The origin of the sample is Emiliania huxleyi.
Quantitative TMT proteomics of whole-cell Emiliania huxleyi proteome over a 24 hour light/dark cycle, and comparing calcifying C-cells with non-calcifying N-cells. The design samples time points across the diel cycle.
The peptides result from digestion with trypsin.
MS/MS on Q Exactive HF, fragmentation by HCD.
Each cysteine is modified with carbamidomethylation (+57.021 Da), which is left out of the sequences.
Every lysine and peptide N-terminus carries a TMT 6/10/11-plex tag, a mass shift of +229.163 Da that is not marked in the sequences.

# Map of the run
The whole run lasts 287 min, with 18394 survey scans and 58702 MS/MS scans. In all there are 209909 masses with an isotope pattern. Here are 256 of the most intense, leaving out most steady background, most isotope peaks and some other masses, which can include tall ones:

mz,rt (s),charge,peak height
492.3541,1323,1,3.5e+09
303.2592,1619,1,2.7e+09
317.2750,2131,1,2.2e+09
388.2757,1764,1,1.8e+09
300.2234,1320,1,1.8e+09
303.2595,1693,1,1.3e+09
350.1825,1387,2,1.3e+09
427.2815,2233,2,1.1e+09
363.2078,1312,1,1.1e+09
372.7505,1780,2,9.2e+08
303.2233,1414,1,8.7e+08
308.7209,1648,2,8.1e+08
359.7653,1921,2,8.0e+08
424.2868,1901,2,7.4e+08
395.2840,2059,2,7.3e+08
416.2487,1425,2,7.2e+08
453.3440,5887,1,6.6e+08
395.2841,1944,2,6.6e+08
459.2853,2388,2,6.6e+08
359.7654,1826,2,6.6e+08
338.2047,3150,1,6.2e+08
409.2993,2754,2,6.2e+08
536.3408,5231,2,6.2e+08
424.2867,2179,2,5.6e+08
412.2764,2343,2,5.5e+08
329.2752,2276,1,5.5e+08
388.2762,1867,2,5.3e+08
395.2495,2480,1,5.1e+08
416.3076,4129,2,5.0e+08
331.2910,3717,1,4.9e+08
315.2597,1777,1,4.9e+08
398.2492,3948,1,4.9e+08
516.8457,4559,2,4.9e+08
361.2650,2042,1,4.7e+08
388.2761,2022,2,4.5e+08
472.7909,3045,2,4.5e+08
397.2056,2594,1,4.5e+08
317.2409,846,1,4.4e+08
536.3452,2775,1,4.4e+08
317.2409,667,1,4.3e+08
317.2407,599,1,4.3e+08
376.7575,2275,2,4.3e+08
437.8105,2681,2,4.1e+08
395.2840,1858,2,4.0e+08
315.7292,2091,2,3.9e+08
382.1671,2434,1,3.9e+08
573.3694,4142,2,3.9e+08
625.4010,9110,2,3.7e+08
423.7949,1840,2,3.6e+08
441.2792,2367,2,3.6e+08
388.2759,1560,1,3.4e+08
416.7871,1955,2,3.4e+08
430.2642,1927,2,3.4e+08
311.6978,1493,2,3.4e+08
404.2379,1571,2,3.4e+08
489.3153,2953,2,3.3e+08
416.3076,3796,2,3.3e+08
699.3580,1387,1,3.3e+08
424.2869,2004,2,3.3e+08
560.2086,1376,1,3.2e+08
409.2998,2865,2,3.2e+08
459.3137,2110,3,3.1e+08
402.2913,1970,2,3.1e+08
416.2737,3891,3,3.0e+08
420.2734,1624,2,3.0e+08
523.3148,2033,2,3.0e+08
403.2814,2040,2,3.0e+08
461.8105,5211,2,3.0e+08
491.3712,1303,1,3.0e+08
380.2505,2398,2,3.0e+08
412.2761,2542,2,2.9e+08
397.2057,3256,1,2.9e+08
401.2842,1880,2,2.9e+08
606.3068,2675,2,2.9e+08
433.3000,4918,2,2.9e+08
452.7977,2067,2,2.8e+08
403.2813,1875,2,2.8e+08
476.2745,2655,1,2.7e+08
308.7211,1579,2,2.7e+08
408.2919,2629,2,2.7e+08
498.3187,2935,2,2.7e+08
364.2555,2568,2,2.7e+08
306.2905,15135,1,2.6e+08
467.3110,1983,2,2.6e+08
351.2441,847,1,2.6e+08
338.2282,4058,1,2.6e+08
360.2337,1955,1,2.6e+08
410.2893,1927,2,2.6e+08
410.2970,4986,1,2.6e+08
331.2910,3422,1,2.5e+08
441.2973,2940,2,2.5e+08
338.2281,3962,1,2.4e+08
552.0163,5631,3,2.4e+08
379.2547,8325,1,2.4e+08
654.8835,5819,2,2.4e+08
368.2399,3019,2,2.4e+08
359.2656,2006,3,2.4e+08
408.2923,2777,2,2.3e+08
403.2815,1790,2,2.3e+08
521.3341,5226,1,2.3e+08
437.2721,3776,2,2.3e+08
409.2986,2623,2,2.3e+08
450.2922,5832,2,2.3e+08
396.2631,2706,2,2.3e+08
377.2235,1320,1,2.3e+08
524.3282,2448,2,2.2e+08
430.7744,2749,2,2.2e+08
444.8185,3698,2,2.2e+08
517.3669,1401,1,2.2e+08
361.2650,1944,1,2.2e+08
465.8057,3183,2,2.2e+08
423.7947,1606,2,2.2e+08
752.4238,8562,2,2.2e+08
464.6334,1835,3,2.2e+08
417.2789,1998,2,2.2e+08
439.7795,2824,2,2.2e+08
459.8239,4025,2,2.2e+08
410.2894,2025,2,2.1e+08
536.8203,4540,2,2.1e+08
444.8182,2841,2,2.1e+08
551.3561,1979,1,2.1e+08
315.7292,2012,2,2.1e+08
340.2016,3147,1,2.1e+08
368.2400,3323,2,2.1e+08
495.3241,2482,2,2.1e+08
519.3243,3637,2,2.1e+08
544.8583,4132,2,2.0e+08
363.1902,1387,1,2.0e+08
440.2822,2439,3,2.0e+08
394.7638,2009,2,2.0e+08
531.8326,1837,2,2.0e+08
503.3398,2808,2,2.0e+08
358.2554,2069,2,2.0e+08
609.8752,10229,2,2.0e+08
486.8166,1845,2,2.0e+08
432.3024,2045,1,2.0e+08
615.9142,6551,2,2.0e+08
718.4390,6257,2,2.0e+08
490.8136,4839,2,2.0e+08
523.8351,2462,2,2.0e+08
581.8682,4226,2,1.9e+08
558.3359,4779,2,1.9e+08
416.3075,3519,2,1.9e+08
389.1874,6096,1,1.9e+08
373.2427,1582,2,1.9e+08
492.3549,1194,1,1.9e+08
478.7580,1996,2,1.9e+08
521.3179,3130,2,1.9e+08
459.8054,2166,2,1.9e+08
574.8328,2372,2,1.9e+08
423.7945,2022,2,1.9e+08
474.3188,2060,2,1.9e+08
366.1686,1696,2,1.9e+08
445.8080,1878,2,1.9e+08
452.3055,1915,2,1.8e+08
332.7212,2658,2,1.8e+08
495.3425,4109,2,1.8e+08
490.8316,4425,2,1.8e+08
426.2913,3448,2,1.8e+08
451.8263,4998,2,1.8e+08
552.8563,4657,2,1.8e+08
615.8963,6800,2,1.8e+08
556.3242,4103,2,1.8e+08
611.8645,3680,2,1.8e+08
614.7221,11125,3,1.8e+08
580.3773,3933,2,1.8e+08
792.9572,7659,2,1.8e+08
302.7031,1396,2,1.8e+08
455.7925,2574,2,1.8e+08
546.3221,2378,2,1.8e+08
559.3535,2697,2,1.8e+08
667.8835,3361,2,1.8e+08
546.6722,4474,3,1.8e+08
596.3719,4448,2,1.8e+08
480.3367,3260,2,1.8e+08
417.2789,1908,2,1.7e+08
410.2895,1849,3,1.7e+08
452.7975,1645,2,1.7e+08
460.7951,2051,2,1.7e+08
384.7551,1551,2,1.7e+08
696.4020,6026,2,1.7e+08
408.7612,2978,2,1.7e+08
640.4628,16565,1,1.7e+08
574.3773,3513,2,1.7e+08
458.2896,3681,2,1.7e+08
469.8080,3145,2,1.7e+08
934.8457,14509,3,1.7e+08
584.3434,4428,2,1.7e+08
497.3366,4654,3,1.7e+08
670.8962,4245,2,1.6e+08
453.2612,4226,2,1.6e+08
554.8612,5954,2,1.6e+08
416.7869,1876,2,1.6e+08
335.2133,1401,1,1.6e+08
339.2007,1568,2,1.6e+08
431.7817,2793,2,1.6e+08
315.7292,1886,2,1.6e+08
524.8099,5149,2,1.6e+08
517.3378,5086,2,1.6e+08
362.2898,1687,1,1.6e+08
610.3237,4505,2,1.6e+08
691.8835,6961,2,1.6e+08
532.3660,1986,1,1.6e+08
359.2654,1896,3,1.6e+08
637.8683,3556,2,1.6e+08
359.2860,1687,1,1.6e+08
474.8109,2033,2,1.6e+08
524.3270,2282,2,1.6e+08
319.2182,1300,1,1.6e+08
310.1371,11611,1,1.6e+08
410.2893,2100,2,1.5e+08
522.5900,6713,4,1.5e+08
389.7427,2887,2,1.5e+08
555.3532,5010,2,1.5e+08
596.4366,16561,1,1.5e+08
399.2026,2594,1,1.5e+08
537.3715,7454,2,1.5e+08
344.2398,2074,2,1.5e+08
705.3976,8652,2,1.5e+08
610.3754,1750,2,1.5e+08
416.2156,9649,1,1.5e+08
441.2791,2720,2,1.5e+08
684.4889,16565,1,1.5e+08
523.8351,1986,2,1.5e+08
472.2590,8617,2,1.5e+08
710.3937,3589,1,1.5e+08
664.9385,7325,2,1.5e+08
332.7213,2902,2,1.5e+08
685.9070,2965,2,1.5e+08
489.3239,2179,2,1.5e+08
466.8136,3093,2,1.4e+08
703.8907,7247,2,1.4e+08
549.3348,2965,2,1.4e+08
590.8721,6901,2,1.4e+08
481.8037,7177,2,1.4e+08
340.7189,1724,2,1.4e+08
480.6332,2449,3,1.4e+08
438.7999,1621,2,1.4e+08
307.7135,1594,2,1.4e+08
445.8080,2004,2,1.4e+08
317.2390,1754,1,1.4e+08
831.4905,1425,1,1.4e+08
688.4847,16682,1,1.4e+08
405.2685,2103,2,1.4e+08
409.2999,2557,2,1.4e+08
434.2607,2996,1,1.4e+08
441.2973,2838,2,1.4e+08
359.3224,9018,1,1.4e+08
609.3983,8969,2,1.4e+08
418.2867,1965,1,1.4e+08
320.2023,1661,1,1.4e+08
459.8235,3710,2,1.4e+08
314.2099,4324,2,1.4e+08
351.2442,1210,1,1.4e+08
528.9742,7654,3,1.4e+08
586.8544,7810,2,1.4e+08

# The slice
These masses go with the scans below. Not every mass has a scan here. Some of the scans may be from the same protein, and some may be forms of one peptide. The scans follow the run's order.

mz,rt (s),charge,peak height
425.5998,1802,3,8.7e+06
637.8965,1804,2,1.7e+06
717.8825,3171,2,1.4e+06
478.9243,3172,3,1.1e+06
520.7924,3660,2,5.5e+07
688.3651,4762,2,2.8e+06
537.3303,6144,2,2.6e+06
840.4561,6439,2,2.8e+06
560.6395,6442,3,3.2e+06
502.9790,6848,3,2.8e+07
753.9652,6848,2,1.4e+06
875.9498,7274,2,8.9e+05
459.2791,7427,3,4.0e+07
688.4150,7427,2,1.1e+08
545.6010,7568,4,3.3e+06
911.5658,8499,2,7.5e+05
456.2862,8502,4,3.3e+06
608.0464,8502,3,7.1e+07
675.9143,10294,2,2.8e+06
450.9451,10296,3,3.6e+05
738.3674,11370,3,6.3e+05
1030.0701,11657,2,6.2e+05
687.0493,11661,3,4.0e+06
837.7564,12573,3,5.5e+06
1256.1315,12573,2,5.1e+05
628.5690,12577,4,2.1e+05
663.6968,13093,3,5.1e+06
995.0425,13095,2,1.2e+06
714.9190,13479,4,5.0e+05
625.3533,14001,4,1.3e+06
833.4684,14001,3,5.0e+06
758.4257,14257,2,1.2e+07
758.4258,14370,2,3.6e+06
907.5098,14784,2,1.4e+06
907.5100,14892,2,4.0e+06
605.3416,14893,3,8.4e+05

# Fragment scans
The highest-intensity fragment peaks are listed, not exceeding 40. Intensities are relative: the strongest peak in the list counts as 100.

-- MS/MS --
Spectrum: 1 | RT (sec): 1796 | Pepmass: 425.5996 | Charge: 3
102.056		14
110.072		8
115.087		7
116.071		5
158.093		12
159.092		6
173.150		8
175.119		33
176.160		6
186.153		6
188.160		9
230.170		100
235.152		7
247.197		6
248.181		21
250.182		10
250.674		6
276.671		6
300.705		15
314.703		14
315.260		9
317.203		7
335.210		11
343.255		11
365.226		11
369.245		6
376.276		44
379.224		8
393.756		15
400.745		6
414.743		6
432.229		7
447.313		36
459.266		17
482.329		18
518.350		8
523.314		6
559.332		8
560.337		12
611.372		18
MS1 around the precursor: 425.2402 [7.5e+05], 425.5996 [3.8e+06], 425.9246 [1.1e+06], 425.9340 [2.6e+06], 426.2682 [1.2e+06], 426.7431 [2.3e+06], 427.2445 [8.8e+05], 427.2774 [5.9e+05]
Annotated peaks: 376.276 [y1 +K]; 447.313 [y2 +A]; 518.350 [y3 +A]; 343.255 [b1 +L]; 250.182 [b2^2 +R]; 314.703 [b3^2 +E]; 379.224 [b4^2 +E]; 414.743 [b5^2 +A]; 482.329 [b2-17]; 611.372 [b3-17]; 315.260 [a1]; 102.056 [immonium E]; 230.170 [whole tag]
Call: LREEAAK, probability 0.98

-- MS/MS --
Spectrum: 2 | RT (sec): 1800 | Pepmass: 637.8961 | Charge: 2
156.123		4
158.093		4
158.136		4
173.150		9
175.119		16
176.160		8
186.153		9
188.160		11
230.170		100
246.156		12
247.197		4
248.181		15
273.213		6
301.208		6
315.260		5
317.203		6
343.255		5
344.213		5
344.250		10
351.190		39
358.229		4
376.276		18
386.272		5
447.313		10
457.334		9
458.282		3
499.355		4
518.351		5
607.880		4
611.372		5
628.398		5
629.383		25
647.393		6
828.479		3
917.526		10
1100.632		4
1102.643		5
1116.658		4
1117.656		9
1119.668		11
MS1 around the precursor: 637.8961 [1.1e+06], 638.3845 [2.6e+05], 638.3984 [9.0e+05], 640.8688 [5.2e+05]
Same neutral mass as scan 1, in a different charge state and at about the same time. The peaks in common include that scan's b1, y1, y2 and y3.
Annotated peaks: 376.276 [y1 +K]; 447.313 [y2 +A]; 518.351 [y3 +A]; 647.393 [y4 +E]; 343.255 [b1 +L]; 499.355 [b2 +R]; 628.398 [b3 +E]; 828.479 [b5 +EA]; 611.372 [b3-17]; 315.260 [a1]; 629.383 [precursor-17^2]; 230.170 [whole tag]
Call: LREEAAK, probability 0.90

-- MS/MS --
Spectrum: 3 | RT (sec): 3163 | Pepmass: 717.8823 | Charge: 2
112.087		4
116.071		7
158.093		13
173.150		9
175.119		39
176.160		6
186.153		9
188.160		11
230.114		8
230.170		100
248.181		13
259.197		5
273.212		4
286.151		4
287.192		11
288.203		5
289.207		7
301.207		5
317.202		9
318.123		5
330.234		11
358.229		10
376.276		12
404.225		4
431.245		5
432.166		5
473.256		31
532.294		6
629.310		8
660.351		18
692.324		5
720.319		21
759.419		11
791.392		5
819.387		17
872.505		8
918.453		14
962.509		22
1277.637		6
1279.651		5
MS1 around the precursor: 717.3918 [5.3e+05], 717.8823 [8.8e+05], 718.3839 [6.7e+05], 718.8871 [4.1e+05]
Annotated peaks: 175.119 [y1 +R]; 404.225 [y3 +TQ]; 962.509 [y8]; 287.192 [b1 +G]; 358.229 [b2 +A]; 473.256 [b3 +D]; 720.319 [b5 +SC]; 819.387 [b6 +V]; 918.453 [b7 +V]; 158.093 [y1-17]; 286.151 [y2-17]; 259.197 [a1]; 330.234 [a2]; 692.324 [a5]; 791.392 [a6]; 230.114 [int. TQ]; 112.087 [immonium R-17]; 230.170 [whole tag]
Call: GADSCVVLTQR, probability 0.99

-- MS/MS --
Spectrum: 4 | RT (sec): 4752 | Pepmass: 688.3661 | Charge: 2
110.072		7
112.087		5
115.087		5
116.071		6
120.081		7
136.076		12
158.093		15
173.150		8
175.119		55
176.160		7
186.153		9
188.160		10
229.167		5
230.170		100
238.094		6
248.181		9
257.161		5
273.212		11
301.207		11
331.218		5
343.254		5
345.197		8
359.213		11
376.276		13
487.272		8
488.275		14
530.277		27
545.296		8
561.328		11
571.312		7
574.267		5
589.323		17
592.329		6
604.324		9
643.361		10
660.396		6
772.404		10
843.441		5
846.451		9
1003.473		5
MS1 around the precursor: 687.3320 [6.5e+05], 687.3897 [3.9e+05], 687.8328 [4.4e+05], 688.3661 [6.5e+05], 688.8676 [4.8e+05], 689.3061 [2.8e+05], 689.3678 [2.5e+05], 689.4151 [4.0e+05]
Annotated peaks: 175.119 [y1 +R]; 604.324 [y5]; 846.451 [y7 +IE]; 301.207 [b1 +A]; 530.277 [b3 +ND]; 643.361 [b4 +I]; 772.404 [b5 +E]; 843.441 [b6 +A]; 1003.473 [b7 +C]; 158.093 [y1-17]; 257.161 [y2-17]; 273.212 [a1]; 112.087 [immonium R-17]; 230.170 [whole tag]
Call: ANDIEACVVR, probability 0.99

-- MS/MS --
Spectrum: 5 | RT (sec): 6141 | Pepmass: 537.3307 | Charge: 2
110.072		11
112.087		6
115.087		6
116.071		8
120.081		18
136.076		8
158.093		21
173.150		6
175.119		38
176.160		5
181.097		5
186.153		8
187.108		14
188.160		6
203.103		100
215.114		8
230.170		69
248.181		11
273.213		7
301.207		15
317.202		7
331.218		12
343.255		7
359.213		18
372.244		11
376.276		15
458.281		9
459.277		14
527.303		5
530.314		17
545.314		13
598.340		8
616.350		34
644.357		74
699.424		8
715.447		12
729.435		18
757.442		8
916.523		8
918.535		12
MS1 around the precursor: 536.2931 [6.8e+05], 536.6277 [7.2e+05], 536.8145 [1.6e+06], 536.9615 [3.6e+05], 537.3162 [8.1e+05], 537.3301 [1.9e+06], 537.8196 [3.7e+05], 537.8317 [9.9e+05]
Annotated peaks: 175.119 [y1 +R]; 317.202 [b1 +S]; 545.314 [b3 +LD]; 616.350 [b4 +A]; 729.435 [b5 +L]; 158.093 [y1-17]; 215.114 [y2-17]; 527.303 [b3-18]; 598.340 [b4-18]; 112.087 [immonium R-17]; 230.170 [whole tag]
Call: SLDALLGR, probability 0.98

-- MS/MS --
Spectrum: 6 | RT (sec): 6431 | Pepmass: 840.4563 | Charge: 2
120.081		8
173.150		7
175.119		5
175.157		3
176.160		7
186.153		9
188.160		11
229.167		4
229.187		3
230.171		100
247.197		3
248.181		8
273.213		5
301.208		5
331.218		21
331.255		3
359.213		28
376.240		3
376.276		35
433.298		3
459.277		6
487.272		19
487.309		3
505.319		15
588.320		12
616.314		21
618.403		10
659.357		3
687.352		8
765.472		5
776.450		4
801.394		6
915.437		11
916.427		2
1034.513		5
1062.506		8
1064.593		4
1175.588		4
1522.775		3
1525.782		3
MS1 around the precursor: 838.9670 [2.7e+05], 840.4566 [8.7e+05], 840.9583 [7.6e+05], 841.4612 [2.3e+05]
Annotated peaks: 376.276 [y1 +K]; 505.319 [y2 +E]; 618.403 [y3 +L]; 765.472 [y4 +F]; 1064.593 [y7 +ANN]; 359.213 [b1 +E]; 487.272 [b2 +Q]; 616.314 [b3 +E]; 687.352 [b4 +A]; 801.394 [b5 +N]; 915.437 [b6 +N]; 1062.506 [b7 +F]; 1175.588 [b8 +L]; 487.309 [y2-18]; 331.218 [a1]; 459.277 [a2]; 588.320 [a3]; 659.357 [a4]; 1034.513 [a7]; 120.081 [immonium F]; 230.171 [whole tag]
Call: EQEANNFLEK, probability 0.99

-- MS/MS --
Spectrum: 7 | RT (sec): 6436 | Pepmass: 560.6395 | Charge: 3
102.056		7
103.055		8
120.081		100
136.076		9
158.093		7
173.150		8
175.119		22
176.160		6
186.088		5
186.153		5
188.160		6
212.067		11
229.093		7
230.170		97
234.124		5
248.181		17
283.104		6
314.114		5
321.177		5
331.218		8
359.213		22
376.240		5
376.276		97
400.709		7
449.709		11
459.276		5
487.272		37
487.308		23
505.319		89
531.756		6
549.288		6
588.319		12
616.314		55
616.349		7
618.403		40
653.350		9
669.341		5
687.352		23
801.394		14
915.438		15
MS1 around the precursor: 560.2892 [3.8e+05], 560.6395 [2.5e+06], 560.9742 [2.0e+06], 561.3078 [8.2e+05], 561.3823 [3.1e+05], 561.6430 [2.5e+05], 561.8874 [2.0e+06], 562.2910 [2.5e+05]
Same neutral mass as scan 6, at another charge and at about the same time. The peaks in common include that scan's b2, b3, b4, b5, b6, y1, y2 and y3.
Annotated peaks: 376.276 [y1 +K]; 505.319 [y2 +E]; 618.403 [y3 +L]; 359.213 [b1 +E]; 487.272 [b2 +Q]; 616.314 [b3 +E]; 687.352 [b4 +A]; 801.394 [b5 +N]; 915.438 [b6 +N]; 487.308 [y2-18]; 669.341 [b4-18]; 331.218 [a1]; 459.276 [a2]; 588.319 [a3]; 158.093 [int. AN-28]; 186.088 [int. AN]; 229.093 [int. NN]; 102.056 [immonium E]; 120.081 [immonium F]; 230.170 [whole tag]
Call: EQEANNFLEK, probability 0.99

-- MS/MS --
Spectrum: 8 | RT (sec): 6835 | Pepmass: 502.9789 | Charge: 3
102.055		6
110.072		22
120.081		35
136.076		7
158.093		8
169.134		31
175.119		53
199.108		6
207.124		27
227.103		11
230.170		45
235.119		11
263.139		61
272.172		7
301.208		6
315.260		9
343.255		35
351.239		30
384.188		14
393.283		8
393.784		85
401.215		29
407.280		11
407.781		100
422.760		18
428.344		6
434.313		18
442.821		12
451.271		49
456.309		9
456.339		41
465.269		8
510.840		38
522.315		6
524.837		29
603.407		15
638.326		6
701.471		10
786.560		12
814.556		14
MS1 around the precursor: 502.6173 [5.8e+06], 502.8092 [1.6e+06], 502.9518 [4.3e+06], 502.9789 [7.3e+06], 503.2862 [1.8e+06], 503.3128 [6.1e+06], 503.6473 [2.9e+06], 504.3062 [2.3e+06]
Annotated peaks: 263.139 [y2 +PF]; 701.471 [b3 +KGG]; 351.239 [b3^2]; 814.556 [b4 +I]; 407.781 [b4^2]; 456.309 [b5^2 +P]; 524.837 [b6^2 +H]; 786.560 [a4]; 110.072 [immonium H]; 120.081 [immonium F]; 230.170 [whole tag]
Call: KGGIPHPVPF, probability 0.95

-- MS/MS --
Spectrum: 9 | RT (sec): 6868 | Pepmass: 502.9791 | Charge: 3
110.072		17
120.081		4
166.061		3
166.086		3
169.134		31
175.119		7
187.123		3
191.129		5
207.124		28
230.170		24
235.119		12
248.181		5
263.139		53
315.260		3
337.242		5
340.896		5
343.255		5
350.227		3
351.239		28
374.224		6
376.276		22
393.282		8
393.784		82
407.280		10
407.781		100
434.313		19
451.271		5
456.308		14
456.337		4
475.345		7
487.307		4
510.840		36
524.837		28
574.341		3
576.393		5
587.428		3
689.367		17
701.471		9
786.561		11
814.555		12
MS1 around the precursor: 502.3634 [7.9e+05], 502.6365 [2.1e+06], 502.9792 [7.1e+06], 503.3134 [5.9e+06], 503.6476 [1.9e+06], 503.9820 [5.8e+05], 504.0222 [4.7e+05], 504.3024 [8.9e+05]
The same precursor as scan 8. Recurring here: scan 8's b3, b3^2, b4, b4^2, b5^2, b6^2 and y2.
Annotated peaks: 166.086 [y1 +F]; 263.139 [y2 +P]; 587.428 [b1 +K]; 701.471 [b3 +GG]; 351.239 [b3^2]; 814.555 [b4 +I]; 407.781 [b4^2]; 456.308 [b5^2 +P]; 524.837 [b6^2 +H]; 786.561 [a4]; 207.124 [int. PH-28]; 235.119 [int. PH]; 110.072 [immonium H]; 120.081 [immonium F]; 230.170 [whole tag]
Call: KGGIPHPVPF, probability 0.99

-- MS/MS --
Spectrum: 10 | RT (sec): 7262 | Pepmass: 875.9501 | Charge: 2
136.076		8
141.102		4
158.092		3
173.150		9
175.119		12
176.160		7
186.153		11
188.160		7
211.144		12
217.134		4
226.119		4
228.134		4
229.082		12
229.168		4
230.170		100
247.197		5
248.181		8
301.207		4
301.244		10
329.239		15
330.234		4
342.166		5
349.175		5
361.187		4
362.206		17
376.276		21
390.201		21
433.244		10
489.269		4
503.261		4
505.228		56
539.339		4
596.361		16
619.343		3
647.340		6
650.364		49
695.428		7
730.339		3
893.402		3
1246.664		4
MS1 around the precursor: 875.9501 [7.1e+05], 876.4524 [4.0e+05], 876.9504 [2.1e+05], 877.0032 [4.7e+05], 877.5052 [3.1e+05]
Annotated peaks: 376.276 [y1 +K]; 539.339 [y2 +Y]; 596.361 [y3 +G]; 695.428 [y4 +V]; 1246.664 [y9]; 390.201 [b1 +C]; 505.228 [b2 +D]; 730.339 [b5 +PAG]; 893.402 [b6 +Y]; 362.206 [a1]; 226.119 [int. PAG]; 136.076 [immonium Y]; 230.170 [whole tag]
Call: CDPAGYYVGYK, probability 0.99

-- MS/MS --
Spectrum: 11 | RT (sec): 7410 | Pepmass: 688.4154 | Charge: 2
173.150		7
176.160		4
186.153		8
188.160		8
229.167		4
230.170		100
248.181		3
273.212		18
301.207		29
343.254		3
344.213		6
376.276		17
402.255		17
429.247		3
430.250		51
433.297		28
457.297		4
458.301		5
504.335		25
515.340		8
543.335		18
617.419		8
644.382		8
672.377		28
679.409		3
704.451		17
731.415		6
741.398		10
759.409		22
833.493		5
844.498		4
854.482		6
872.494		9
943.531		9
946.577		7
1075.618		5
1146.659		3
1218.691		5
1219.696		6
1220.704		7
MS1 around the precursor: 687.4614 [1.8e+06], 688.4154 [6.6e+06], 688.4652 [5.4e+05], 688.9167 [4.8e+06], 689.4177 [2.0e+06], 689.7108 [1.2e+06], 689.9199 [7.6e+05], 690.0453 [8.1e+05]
Annotated peaks: 376.276 [y1 +K]; 433.297 [y2 +G]; 504.335 [y3 +A]; 617.419 [y4 +L]; 704.451 [y5 +S]; 833.493 [y6 +E]; 946.577 [y7 +L]; 1075.618 [y8 +E]; 301.207 [b1 +A]; 430.250 [b2 +E]; 543.335 [b3 +L]; 672.377 [b4 +E]; 759.409 [b5 +S]; 872.494 [b6 +L]; 943.531 [b7 +A]; 344.213 [y5-17^2]; 741.398 [b5-18]; 854.482 [b6-18]; 273.212 [a1]; 402.255 [a2]; 515.340 [a3]; 644.382 [a4]; 731.415 [a5]; 844.498 [a6]; 679.409 [precursor-18^2]; 230.170 [whole tag]
Call: AELESLAGK, probability 0.99

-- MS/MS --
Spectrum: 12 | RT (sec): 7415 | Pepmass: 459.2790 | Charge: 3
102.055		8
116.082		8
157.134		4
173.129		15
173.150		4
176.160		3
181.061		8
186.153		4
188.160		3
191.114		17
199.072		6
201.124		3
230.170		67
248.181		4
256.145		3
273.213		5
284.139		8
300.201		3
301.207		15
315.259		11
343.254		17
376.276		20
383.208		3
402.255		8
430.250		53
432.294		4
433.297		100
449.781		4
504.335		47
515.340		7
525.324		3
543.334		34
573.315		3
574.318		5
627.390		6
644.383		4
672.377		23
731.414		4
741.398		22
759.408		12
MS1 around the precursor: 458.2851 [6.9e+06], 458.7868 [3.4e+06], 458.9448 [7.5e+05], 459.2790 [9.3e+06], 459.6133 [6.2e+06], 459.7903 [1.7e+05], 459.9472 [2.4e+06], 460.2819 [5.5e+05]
Same neutral mass as scan 11, at another charge and at about the same time. Shared peaks include scan 11's b1, b2, b3, b4, b5, y1, y2 and y3.
Annotated peaks: 376.276 [y1 +K]; 433.297 [y2 +G]; 504.335 [y3 +A]; 301.207 [b1 +A]; 430.250 [b2 +E]; 543.334 [b3 +L]; 672.377 [b4 +E]; 759.408 [b5 +S]; 525.324 [b3-18]; 741.398 [b5-18]; 273.213 [a1]; 402.255 [a2]; 515.340 [a3]; 644.383 [a4]; 731.414 [a5]; 173.129 [int. SL-28]; 201.124 [int. SL]; 102.055 [immonium E]; 230.170 [whole tag]
Call: AELESLAGK, probability 0.99

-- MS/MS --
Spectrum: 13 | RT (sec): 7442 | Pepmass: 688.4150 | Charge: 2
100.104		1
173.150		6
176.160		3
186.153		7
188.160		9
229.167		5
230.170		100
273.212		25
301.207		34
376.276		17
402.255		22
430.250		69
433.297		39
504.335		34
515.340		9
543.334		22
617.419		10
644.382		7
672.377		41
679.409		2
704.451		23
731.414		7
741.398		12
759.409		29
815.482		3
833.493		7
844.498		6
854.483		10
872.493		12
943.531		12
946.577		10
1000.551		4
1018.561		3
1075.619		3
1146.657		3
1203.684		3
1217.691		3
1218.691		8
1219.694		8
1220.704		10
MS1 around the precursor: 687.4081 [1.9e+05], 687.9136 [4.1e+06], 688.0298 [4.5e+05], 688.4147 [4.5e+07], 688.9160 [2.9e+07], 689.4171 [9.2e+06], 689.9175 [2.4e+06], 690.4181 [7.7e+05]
The same neutral mass as scan 12, in a different charge state and at about the same time. Shared peaks include scan 12's b1, b2, b3, b4, b5, y1, y2 and y3.
Annotated peaks: 376.276 [y1 +K]; 433.297 [y2 +G]; 504.335 [y3 +A]; 617.419 [y4 +L]; 704.451 [y5 +S]; 833.493 [y6 +E]; 946.577 [y7 +L]; 1075.619 [y8 +E]; 301.207 [b1 +A]; 430.250 [b2 +E]; 543.334 [b3 +L]; 672.377 [b4 +E]; 759.409 [b5 +S]; 872.493 [b6 +L]; 943.531 [b7 +A]; 1000.551 [b8 +G]; 815.482 [y6-18]; 741.398 [b5-18]; 854.483 [b6-18]; 273.212 [a1]; 402.255 [a2]; 515.340 [a3]; 644.382 [a4]; 731.414 [a5]; 844.498 [a6]; 679.409 [precursor-18^2]; 230.170 [whole tag]
Call: AELESLAGK, probability 0.99

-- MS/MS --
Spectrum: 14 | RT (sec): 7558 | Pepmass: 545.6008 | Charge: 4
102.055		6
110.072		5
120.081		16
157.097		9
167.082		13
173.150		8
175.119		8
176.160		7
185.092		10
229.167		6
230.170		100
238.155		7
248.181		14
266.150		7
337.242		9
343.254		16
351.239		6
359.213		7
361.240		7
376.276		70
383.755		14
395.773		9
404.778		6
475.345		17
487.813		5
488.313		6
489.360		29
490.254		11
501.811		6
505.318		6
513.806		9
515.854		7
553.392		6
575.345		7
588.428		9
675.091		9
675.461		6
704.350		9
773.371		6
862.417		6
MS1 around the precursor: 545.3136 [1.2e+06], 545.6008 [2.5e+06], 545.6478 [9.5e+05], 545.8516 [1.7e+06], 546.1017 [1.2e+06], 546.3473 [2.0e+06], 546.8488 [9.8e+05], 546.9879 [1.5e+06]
Annotated peaks: 376.276 [y1 +K]; 515.854 [y5^2]; 351.239 [b3^2 +GGK]; 501.811 [b6^2 +PGF]; 575.345 [b7^2 +F]; 120.081 [immonium F]; 230.170 [whole tag]
Call: GGKPGFFPSIKK, probability 0.90

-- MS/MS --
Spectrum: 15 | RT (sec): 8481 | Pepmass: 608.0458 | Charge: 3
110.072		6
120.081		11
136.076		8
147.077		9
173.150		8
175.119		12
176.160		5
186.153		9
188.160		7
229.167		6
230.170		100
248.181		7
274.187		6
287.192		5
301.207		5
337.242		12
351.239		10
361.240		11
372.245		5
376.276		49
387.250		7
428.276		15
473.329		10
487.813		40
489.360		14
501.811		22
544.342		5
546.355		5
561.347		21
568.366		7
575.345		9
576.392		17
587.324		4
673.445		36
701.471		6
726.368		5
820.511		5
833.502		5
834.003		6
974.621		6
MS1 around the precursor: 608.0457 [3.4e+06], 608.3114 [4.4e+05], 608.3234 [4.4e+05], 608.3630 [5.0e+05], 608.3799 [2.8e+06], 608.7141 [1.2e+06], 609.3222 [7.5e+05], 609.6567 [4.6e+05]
Relative to scan 14, this peptide measures about 357.26 Da lighter. The peaks in common include scan 14's b3^2, b6^2, b7^2 and y1.
Annotated peaks: 376.276 [y1 +K]; 489.360 [y2 +I]; 576.392 [y3 +S]; 673.445 [y4 +P]; 820.511 [y5 +F]; 287.192 [b1 +G]; 701.471 [b3 +GK]; 351.239 [b3^2]; 428.276 [b5^2 +PG]; 501.811 [b6^2 +F]; 575.345 [b7^2 +F]; 120.081 [immonium F]; 230.170 [whole tag]
Call: GGKPGFFPSIK, probability 0.99

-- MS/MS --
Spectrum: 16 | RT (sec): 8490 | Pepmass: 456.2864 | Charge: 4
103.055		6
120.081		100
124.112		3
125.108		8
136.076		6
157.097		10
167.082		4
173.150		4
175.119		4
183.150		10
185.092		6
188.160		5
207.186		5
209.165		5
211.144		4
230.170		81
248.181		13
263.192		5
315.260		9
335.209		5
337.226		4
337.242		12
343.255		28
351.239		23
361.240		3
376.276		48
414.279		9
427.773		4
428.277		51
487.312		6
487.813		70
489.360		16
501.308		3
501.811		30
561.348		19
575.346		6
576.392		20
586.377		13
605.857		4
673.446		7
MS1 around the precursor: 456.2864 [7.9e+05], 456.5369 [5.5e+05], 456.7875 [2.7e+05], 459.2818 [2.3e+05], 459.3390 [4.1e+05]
Same neutral mass as scan 15, in a different charge state and at about the same time. Recurring here: that scan's b3^2, b5^2, b6^2, b7^2, y1, y2, y3 and y4.
Annotated peaks: 376.276 [y1 +K]; 489.360 [y2 +I]; 576.392 [y3 +S]; 673.446 [y4 +P]; 337.226 [y4^2]; 351.239 [b3^2 +GGK]; 428.277 [b5^2 +PG]; 501.811 [b6^2 +F]; 575.346 [b7^2 +F]; 157.097 [int. PS-28]; 167.082 [int. PS-18]; 185.092 [int. PS]; 120.081 [immonium F]; 230.170 [whole tag]
Call: GGKPGFFPSIK, probability 0.99

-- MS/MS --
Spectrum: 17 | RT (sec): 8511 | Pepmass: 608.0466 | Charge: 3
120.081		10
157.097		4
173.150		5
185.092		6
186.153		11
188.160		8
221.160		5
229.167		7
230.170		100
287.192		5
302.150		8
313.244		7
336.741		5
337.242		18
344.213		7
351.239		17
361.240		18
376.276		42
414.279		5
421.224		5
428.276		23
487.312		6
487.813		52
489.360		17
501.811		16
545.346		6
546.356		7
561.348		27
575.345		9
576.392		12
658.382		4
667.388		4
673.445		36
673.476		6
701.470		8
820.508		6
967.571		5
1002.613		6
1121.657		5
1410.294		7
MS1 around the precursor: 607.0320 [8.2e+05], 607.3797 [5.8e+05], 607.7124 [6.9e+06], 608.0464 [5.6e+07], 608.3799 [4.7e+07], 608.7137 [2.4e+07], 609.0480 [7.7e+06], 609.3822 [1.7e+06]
The same neutral mass as scan 16, in a different charge state and at about the same time. Shared peaks include that scan's b3^2, b5^2, b6^2, b7^2, y1, y2, y3 and y4.
Annotated peaks: 376.276 [y1 +K]; 489.360 [y2 +I]; 576.392 [y3 +S]; 673.445 [y4 +P]; 820.508 [y5 +F]; 1121.657 [y8 +PGF]; 287.192 [b1 +G]; 344.213 [b2 +G]; 701.470 [b3 +K]; 351.239 [b3^2]; 428.276 [b5^2 +PG]; 1002.613 [b6 +F]; 501.811 [b6^2]; 575.345 [b7^2 +F]; 667.388 [b9^2 +PS]; 658.382 [b9-18^2]; 673.476 [a3]; 157.097 [int. PS-28]; 185.092 [int. PS]; 302.150 [int. PGF]; 120.081 [immonium F]; 230.170 [whole tag]
Call: GGKPGFFPSIK, probability 0.99

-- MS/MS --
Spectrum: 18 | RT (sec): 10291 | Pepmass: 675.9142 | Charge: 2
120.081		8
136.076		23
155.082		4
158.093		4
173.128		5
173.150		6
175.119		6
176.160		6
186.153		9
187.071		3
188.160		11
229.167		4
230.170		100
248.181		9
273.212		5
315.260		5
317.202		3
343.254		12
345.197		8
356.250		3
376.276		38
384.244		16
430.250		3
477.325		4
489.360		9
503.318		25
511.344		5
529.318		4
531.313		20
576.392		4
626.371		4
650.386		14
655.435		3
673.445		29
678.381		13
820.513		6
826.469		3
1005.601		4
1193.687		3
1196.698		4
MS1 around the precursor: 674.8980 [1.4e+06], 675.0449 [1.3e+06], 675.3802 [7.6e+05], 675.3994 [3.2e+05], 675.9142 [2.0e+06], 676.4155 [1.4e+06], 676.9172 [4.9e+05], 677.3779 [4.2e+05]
Relative to scan 15, the neutral mass is about 471.30 Da lighter. The peaks in common include scan 15's y1, y2, y3, y4 and y5.
Annotated peaks: 376.276 [y1 +K]; 489.360 [y2 +I]; 576.392 [y3 +S]; 673.445 [y4 +P]; 820.513 [y5 +F]; 384.244 [b2 +PG]; 531.313 [b3 +F]; 678.381 [b4 +F]; 655.435 [y4-18]; 356.250 [a2]; 503.318 [a3]; 650.386 [a4]; 120.081 [immonium F]; 230.170 [whole tag]
Call: PGFFPSIK, probability 0.99

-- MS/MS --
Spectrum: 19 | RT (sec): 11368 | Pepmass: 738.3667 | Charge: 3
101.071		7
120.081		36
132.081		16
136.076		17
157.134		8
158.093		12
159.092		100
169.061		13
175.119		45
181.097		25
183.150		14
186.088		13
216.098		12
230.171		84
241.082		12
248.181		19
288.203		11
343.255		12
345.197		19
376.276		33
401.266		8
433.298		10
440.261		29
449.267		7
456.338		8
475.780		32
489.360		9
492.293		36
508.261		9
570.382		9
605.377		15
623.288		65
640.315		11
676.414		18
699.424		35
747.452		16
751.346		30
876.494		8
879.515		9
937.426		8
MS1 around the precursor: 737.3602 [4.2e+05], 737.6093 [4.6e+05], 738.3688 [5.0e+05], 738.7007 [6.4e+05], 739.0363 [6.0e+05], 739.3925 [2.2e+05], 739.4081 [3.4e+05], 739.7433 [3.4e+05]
Annotated peaks: 175.119 [y1 +R]; 288.203 [y2 +L]; 492.293 [y4 +GF]; 605.377 [y5 +I]; 676.414 [y6 +A]; 747.452 [y7 +A]; 876.494 [y8 +E]; 345.197 [b1 +D]; 508.261 [b2 +Y]; 623.288 [b3 +D]; 751.346 [b4 +Q]; 937.426 [b5 +W]; 158.093 [y1-17]; 186.088 [int. QG]; 216.098 [int. SQ]; 101.071 [immonium Q]; 120.081 [immonium F]; 136.076 [immonium Y]; 159.092 [immonium W]; 230.171 [whole tag]
Call: DYDQWSQGQEAAIGFLR, probability 0.99

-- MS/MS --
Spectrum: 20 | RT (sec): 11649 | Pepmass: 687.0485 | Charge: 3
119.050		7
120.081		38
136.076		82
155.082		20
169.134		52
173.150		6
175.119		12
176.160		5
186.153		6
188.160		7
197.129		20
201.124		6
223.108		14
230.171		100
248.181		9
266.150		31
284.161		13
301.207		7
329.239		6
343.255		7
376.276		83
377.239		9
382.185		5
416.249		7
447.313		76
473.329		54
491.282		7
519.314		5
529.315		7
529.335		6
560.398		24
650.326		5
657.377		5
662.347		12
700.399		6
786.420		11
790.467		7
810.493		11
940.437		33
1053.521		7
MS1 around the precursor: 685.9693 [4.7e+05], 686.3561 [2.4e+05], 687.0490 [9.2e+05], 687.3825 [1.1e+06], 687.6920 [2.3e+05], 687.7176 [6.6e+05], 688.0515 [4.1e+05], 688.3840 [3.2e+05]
Annotated peaks: 376.276 [y1 +K]; 447.313 [y2 +A]; 560.398 [y3 +L]; 810.493 [y5 +SY]; 377.239 [b1 +F]; 491.282 [b2 +N]; 662.347 [b4 +NG]; 940.437 [b6 +YD]; 1053.521 [b7 +I]; 169.134 [int. PV-28]; 197.129 [int. PV]; 266.150 [int. PVS-18]; 284.161 [int. PVS]; 120.081 [immonium F]; 136.076 [immonium Y]; 230.171 [whole tag]
Call: FNNGYDIPVSYLAK, probability 0.99

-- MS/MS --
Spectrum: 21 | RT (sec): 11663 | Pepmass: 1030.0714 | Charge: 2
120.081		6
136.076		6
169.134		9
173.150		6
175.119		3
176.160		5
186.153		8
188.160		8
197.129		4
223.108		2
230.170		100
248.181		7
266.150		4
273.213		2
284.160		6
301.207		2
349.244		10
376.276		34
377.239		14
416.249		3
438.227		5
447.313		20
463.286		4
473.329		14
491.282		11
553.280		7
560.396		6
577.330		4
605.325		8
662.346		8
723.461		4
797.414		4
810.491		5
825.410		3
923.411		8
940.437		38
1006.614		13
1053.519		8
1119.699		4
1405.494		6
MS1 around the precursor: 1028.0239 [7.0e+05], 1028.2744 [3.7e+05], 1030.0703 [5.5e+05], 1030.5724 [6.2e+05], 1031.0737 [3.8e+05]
Same neutral mass as scan 20, in a different charge state and at about the same time. The peaks in common include scan 20's b2, b4, b6, b7, y1, y2, y3 and y5.
Annotated peaks: 376.276 [y1 +K]; 447.313 [y2 +A]; 560.396 [y3 +L]; 723.461 [y4 +Y]; 810.491 [y5 +S]; 1006.614 [y7 +PV]; 1119.699 [y8 +I]; 377.239 [b1 +F]; 491.282 [b2 +N]; 605.325 [b3 +N]; 662.346 [b4 +G]; 825.410 [b5 +Y]; 940.437 [b6 +D]; 1053.519 [b7 +I]; 923.411 [b6-17]; 349.244 [a1]; 463.286 [a2]; 577.330 [a3]; 797.414 [a5]; 169.134 [int. PV-28]; 197.129 [int. PV]; 266.150 [int. PVS-18]; 284.160 [int. PVS]; 120.081 [immonium F]; 136.076 [immonium Y]; 230.170 [whole tag]
Call: FNNGYDIPVSYLAK, probability 0.99

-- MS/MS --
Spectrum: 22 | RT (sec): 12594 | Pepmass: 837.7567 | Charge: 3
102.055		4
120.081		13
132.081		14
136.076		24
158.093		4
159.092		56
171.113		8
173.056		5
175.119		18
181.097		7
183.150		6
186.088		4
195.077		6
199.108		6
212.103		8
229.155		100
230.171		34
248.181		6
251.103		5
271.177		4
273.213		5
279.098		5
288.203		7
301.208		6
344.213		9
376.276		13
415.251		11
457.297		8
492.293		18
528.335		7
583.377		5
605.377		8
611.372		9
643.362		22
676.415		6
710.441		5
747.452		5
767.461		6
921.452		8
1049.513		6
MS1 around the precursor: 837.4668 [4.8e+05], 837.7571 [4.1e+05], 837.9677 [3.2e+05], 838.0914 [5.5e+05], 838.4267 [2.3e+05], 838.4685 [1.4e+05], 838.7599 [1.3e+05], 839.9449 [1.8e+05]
Against scan 19, this peptide measures about 298.17 Da heavier. The peaks in common include scan 19's y1, y2, y4, y5, y6 and y7. Moved by the same mass: that scan's b1 to 643.362 (b4 here), b3 to 921.452 (b6 here), b4 to 1049.513 (b7 here).
Annotated peaks: 175.119 [y1 +R]; 288.203 [y2 +L]; 492.293 [y4 +GF]; 605.377 [y5 +I]; 676.415 [y6 +A]; 747.452 [y7 +A]; 344.213 [b1 +N]; 457.297 [b2 +L]; 528.335 [b3 +A]; 643.362 [b4 +D]; 921.452 [b6 +YD]; 1049.513 [b7 +Q]; 158.093 [y1-17]; 271.177 [y2-17]; 171.113 [int. IG]; 186.088 [int. QG]; 251.103 [int. DY-28]; 279.098 [int. DY]; 102.055 [immonium E]; 120.081 [immonium F]; 136.076 [immonium Y]; 159.092 [immonium W]; 230.171 [whole tag]
Call: NLADYDQWSQGQEAAIGFLR, probability 0.99

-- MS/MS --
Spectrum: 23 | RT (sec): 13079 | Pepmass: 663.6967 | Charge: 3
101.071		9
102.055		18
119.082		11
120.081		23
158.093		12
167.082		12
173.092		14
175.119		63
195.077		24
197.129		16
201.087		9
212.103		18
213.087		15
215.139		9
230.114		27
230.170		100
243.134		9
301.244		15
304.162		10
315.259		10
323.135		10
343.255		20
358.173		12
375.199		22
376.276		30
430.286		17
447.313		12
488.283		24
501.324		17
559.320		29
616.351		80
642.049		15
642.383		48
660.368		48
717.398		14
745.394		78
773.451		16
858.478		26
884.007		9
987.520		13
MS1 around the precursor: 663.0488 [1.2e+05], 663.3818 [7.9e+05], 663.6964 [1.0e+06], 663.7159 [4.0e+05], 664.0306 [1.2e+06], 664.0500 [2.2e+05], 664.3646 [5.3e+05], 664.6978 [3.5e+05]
Annotated peaks: 175.119 [y1 +R]; 304.162 [y2 +E]; 375.199 [y3 +A]; 488.283 [y4 +L]; 559.320 [y5 +A]; 660.368 [y6 +T]; 773.451 [y7 +L]; 343.255 [b1 +L]; 430.286 [b2 +S]; 501.324 [b3 +A]; 616.351 [b4 +D]; 745.394 [b5 +E]; 858.478 [b6 +L]; 987.520 [b7 +E]; 158.093 [y1-17]; 358.173 [y3-17]; 315.259 [a1]; 717.398 [a5]; 173.092 [int. TA]; 197.129 [int. LT-18]; 201.087 [int. AE]; 212.103 [int. TQ-18]; 215.139 [int. LT]; 230.114 [int. TQ]; 243.134 [int. EL]; 101.071 [immonium Q]; 102.055 [immonium E]; 230.170 [whole tag]
Call: LSADELETQLTALAER, probability 0.99

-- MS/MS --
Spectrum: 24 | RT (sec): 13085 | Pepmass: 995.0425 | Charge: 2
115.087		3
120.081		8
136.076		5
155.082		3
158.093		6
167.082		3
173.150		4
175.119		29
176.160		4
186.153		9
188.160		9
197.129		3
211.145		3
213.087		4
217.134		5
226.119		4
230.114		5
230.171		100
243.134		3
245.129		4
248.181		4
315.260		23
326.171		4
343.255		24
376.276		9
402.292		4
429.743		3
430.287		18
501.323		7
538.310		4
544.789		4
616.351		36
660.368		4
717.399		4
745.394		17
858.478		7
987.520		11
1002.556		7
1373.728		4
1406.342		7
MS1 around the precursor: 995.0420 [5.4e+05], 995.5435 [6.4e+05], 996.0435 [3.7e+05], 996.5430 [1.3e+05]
Same neutral mass as scan 23, at another charge and at about the same time. Recurring here: scan 23's b2, b3, b4, b5, b6, b7, y1 and y6.
Annotated peaks: 175.119 [y1 +R]; 660.368 [y6]; 1002.556 [y9 +TQL]; 1373.728 [y12 +ELE]; 343.255 [b1 +L]; 430.287 [b2 +S]; 501.323 [b3 +A]; 616.351 [b4 +D]; 745.394 [b5 +E]; 858.478 [b6 +L]; 987.520 [b7 +E]; 158.093 [y1-17]; 315.260 [a1]; 402.292 [a2]; 717.399 [a5]; 230.114 [int. TQ]; 243.134 [int. EL]; 230.171 [whole tag]
Call: LSADELETQLTALAER, probability 0.99

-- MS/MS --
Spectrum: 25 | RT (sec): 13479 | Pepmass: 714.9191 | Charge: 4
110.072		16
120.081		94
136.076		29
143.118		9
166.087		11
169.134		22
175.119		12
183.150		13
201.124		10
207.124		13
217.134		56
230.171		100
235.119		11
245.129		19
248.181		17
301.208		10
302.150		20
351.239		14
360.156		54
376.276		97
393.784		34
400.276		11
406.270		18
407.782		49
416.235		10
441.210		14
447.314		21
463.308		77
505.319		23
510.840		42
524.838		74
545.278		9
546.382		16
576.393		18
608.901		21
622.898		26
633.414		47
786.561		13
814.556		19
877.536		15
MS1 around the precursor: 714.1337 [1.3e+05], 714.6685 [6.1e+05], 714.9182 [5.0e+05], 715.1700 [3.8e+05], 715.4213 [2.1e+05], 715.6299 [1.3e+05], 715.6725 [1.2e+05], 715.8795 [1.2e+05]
Annotated peaks: 376.276 [y1 +K]; 463.308 [y2 +S]; 576.393 [y3 +L]; 633.414 [y4 +G]; 877.536 [y6 +PF]; 351.239 [b3^2 +KGG]; 814.556 [b4 +I]; 407.782 [b4^2]; 524.838 [b6^2 +PH]; 622.898 [b8^2 +PV]; 786.561 [a4]; 201.124 [int. LS]; 207.124 [int. PH-28]; 217.134 [int. PF-28]; 235.119 [int. PH]; 245.129 [int. PF]; 302.150 [int. PFG]; 360.156 [int. PFD]; 110.072 [immonium H]; 120.081 [immonium F]; 230.171 [whole tag]
Call: KGGIPHPVPFDLFDPFGLSK as its M+1 isotope, probability 0.90

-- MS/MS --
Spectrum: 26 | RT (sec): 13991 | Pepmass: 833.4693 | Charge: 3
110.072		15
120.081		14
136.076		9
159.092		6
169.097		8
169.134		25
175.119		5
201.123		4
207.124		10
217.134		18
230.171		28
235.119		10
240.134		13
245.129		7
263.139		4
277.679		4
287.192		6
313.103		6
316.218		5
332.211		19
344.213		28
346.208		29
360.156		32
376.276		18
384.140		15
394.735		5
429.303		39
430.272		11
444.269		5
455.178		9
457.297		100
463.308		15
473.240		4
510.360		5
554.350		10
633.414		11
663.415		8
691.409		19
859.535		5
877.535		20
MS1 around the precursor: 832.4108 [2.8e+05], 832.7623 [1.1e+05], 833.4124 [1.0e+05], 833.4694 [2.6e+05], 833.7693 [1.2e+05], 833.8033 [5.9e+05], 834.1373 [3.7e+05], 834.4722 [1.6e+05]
Annotated peaks: 376.276 [y1 +K]; 463.308 [y2 +S]; 633.414 [y4 +GL]; 877.535 [y6 +PF]; 287.192 [b1 +G]; 344.213 [b2 +G]; 457.297 [b3 +I]; 554.350 [b4 +P]; 691.409 [b5 +H]; 346.208 [b5^2]; 394.735 [b6^2 +P]; 444.269 [b7^2 +V]; 316.218 [a2]; 429.303 [a3]; 663.415 [a5]; 201.123 [int. LS]; 207.124 [int. PH-28]; 217.134 [int. PF-28]; 235.119 [int. PH]; 245.129 [int. PF]; 360.156 [int. PFD]; 473.240 [int. PFDL]; 110.072 [immonium H]; 120.081 [immonium F]; 230.171 [whole tag]
Call: GGIPHPVPFDLFDPFGLSK, probability 0.99

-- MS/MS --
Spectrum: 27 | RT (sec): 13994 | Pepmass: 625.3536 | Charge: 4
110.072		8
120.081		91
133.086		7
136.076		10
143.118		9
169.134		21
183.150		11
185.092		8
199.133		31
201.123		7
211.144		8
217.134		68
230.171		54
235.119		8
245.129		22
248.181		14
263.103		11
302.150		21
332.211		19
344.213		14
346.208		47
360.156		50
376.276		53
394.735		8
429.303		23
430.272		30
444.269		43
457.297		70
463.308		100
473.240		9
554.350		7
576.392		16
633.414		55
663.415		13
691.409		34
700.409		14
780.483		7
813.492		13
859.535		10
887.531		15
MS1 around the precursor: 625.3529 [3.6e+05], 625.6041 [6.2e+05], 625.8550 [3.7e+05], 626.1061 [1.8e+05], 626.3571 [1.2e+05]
Same neutral mass as scan 26, in a different charge state and at about the same time. Recurring here: that scan's b4, b5, b5^2, b6^2, b7^2, y1, y2 and y4.
Annotated peaks: 376.276 [y1 +K]; 463.308 [y2 +S]; 576.392 [y3 +L]; 633.414 [y4 +G]; 780.483 [y5 +F]; 344.213 [b2 +GG]; 457.297 [b3 +I]; 554.350 [b4 +P]; 691.409 [b5 +H]; 346.208 [b5^2]; 394.735 [b6^2 +P]; 887.531 [b7 +V]; 444.269 [b7^2]; 429.303 [a3]; 663.415 [a5]; 859.535 [a7]; 183.150 [int. IP-28]; 201.123 [int. LS]; 211.144 [int. IP]; 217.134 [int. PF-28]; 235.119 [int. PH]; 245.129 [int. PF]; 263.103 [int. FD]; 302.150 [int. PFG]; 360.156 [int. PFD]; 473.240 [int. PFDL]; 110.072 [immonium H]; 120.081 [immonium F]; 230.171 [whole tag]
Call: GGIPHPVPFDLFDPFGLSK, probability 0.99

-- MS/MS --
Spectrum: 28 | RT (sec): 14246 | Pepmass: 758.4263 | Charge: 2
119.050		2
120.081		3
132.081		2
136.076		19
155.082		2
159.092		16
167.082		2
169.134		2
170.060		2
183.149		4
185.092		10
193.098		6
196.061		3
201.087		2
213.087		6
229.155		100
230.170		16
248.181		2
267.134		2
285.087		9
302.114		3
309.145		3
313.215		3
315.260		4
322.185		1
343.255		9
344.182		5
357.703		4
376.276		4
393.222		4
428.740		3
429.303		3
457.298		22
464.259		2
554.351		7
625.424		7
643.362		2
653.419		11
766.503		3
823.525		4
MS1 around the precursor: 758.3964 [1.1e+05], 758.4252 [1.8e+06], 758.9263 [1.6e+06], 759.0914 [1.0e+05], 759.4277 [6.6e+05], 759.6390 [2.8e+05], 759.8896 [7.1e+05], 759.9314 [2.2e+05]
Annotated peaks: 229.155 [y2 +PL]; 344.182 [y3 +D]; 343.255 [b1 +L]; 457.298 [b2 +N]; 554.351 [b3 +P]; 653.419 [b4 +V]; 766.503 [b5 +I]; 823.525 [b6 +G]; 315.260 [a1]; 429.303 [a2]; 625.424 [a4]; 185.092 [int. DP-28]; 213.087 [int. DP]; 302.114 [int. WD]; 136.076 [immonium Y]; 159.092 [immonium W]; 230.170 [whole tag]
Call: LNPVIGYWDPL, probability 0.70 / LNPVLGYWDPL, probability 0.25
The sequence fits with Ile and with Leu.

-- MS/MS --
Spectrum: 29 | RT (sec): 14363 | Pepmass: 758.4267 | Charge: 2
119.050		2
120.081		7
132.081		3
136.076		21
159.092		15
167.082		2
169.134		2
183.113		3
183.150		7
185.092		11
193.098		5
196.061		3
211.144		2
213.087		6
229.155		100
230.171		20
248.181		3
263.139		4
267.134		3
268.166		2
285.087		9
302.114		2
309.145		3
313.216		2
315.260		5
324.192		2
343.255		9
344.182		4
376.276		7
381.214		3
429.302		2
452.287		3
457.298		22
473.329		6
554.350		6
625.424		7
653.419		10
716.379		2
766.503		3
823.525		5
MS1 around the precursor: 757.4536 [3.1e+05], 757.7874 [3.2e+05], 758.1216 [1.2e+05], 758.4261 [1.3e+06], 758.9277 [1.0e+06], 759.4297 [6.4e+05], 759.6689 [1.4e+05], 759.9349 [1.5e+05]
Annotated peaks: 229.155 [y2 +PL]; 344.182 [y3 +D]; 343.255 [b1 +L]; 457.298 [b2 +N]; 554.350 [b3 +P]; 653.419 [b4 +V]; 766.503 [b5 +I]; 823.525 [b6 +G]; 211.144 [y2-18]; 315.260 [a1]; 429.302 [a2]; 625.424 [a4]; 185.092 [int. DP-28]; 213.087 [int. DP]; 302.114 [int. WD]; 716.379 [int. PVIGYW]; 136.076 [immonium Y]; 159.092 [immonium W]; 230.171 [whole tag]
Call: LNPVIGYWDPL, probability 0.70 / LNPVLGYWDPL, probability 0.25
The sequence fits with Ile and with Leu.

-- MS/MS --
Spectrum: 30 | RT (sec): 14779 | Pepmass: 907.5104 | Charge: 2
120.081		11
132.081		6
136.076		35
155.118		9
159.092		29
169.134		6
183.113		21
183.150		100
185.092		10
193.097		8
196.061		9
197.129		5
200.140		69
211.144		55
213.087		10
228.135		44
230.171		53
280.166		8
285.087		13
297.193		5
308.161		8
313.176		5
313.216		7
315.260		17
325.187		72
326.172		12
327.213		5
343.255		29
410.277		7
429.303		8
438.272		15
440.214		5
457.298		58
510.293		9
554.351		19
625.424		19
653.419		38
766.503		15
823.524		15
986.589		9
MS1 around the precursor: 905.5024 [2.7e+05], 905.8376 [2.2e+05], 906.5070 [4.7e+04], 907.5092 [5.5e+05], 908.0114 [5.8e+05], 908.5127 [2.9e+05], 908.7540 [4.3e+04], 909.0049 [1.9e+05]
Annotated peaks: 343.255 [b1 +L]; 457.298 [b2 +N]; 554.351 [b3 +P]; 653.419 [b4 +V]; 766.503 [b5 +I]; 823.524 [b6 +G]; 986.589 [b7 +Y]; 510.293 [y5-17]; 315.260 [a1]; 429.303 [a2]; 625.424 [a4]; 325.187 [int. PLN]; 326.172 [int. DPL]; 438.272 [int. PLNL]; 440.214 [int. DPLN]; 136.076 [immonium Y]; 159.092 [immonium W]; 230.171 [whole tag]
Call: LNPVIGYWDPLNLA, probability 0.70 / LNPVLGYWDPLNLA, probability 0.25
The sequence fits with Ile and with Leu.

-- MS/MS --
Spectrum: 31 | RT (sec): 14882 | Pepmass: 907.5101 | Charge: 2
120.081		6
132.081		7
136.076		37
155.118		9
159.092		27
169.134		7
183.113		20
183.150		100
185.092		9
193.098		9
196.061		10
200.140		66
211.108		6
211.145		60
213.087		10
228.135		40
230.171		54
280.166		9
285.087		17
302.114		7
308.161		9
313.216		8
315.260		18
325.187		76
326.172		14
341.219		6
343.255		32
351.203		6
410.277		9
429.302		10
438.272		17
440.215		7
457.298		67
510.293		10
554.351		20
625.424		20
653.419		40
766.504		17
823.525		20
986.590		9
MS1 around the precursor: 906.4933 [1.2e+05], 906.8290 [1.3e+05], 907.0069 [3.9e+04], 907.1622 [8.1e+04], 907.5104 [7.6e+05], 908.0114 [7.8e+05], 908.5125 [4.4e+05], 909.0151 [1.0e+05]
Annotated peaks: 343.255 [b1 +L]; 457.298 [b2 +N]; 554.351 [b3 +P]; 653.419 [b4 +V]; 766.504 [b5 +I]; 823.525 [b6 +G]; 986.590 [b7 +Y]; 510.293 [y5-17]; 315.260 [a1]; 429.302 [a2]; 625.424 [a4]; 325.187 [int. PLN]; 326.172 [int. DPL]; 341.219 [int. LNL]; 438.272 [int. PLNL]; 440.215 [int. DPLN]; 136.076 [immonium Y]; 159.092 [immonium W]; 230.171 [whole tag]
Call: LNPVIGYWDPLNLA, probability 0.70 / LNPVLGYWDPLNLA, probability 0.25
The sequence fits with Ile and with Leu.

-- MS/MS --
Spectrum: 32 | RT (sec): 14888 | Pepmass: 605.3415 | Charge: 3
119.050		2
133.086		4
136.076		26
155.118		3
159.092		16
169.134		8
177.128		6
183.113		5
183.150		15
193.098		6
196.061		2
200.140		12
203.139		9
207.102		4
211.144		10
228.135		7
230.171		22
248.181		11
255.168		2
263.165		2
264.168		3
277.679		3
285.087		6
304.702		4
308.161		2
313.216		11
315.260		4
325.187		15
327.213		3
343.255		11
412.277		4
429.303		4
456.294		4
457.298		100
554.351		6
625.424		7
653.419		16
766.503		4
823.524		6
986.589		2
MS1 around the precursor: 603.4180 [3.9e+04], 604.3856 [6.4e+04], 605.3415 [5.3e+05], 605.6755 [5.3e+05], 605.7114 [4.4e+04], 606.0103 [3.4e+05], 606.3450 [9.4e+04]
Annotated peaks: 203.139 [y2 +LA]; 343.255 [b1 +L]; 457.298 [b2 +N]; 554.351 [b3 +P]; 653.419 [b4 +V]; 766.503 [b5 +I]; 823.524 [b6 +G]; 986.589 [b7 +Y]; 315.260 [a1]; 429.303 [a2]; 625.424 [a4]; 183.150 [int. PL-28]; 200.140 [int. LN-28]; 211.144 [int. PL]; 228.135 [int. LN]; 325.187 [int. PLN]; 136.076 [immonium Y]; 159.092 [immonium W]; 230.171 [whole tag]
Call: LNPVIGYWDPLNLA, probability 0.70 / LNPVLGYWDPLNLA, probability 0.25
The sequence fits with Ile and with Leu.

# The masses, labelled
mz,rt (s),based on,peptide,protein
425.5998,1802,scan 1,LREEAAK,Proteasome subunit alpha type (A0A7S3RR40)
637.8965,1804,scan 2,LREEAAK,Proteasome subunit alpha type (A0A7S3RR40)
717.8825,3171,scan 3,GADSCVVLTQR,Proteasome subunit alpha type (A0A7S3RR40)
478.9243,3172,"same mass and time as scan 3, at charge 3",GADSCVVLTQR,Proteasome subunit alpha type (A0A7S3RR40)
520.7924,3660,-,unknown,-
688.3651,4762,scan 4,ANDIEACVVR,Proteasome subunit alpha type (A0A7S3RR40)
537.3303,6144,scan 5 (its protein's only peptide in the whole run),SLDALLGR,Uncharacterized protein (A0A7S3SBQ1) (rests on one peptide)
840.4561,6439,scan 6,EQEANNFLEK,Proteasome subunit alpha type (A0A7S3RR40)
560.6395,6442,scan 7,EQEANNFLEK,Proteasome subunit alpha type (A0A7S3RR40)
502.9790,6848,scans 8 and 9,KGGIPHPVPF,Lhcf24
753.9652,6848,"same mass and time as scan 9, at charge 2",KGGIPHPVPF,Lhcf24
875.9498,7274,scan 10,CDPAGYYVGYK,Proteasome subunit alpha type (A0A7S3RR40)
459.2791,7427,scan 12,AELESLAGK,Lhcf24
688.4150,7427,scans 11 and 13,AELESLAGK,Lhcf24
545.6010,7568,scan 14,GGKPGFFPSIKK,Lhcf24
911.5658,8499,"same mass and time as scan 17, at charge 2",GGKPGFFPSIK,Lhcf24
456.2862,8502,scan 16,GGKPGFFPSIK,Lhcf24
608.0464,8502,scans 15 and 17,GGKPGFFPSIK,Lhcf24
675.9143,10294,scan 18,PGFFPSIK,Lhcf24
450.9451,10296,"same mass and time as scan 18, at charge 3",PGFFPSIK,Lhcf24
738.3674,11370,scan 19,DYDQWSQGQEAAIGFLR,Lhcf24
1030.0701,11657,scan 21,FNNGYDIPVSYLAK,Proteasome subunit alpha type (A0A7S3RR40)
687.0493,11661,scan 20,FNNGYDIPVSYLAK,Proteasome subunit alpha type (A0A7S3RR40)
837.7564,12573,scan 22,NLADYDQWSQGQEAAIGFLR,Lhcf24
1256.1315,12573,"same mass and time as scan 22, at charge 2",NLADYDQWSQGQEAAIGFLR,Lhcf24
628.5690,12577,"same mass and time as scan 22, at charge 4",NLADYDQWSQGQEAAIGFLR,Lhcf24
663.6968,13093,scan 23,LSADELETQLTALAER,Proteasome subunit alpha type (A0A7S3RR40)
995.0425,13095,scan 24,LSADELETQLTALAER,Proteasome subunit alpha type (A0A7S3RR40)
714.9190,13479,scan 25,KGGIPHPVPFDLFDPFGLSK as its M+1 isotope,Lhcf24
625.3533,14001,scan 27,GGIPHPVPFDLFDPFGLSK,Lhcf24
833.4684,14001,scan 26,GGIPHPVPFDLFDPFGLSK,Lhcf24
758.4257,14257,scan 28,LNPVIGYWDPL (I or L uncertain),Lhcf24
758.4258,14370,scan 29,LNPVIGYWDPL (I or L uncertain),Lhcf24
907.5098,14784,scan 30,LNPVIGYWDPLNLA (I or L uncertain),Lhcf24
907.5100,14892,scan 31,LNPVIGYWDPLNLA (I or L uncertain),Lhcf24
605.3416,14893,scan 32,LNPVIGYWDPLNLA (I or L uncertain),Lhcf24

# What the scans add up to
- Scans 1, 2, 3, 4, 6, 7, 10, 20, 21, 23 and 24: 7 peptides of Proteasome subunit alpha type (EHUX00137_LOCUS5775, A0A7S3RR40). These scans cover residues 67-77, 117-123, 126-139, 180-190, 198-207, 246-255 and 264-279 of its 287 residues.
- Scans 8, 9, 11, 12, 13, 14, 15, 16, 17, 18, 19, 22, 25, 26, 27, 28, 29, 30, 31 and 32: 11 peptides of Light harvesting protein (Lhcf24, R1DAV6). These scans cover residues 34-73 and 164-194 of its 268 residues.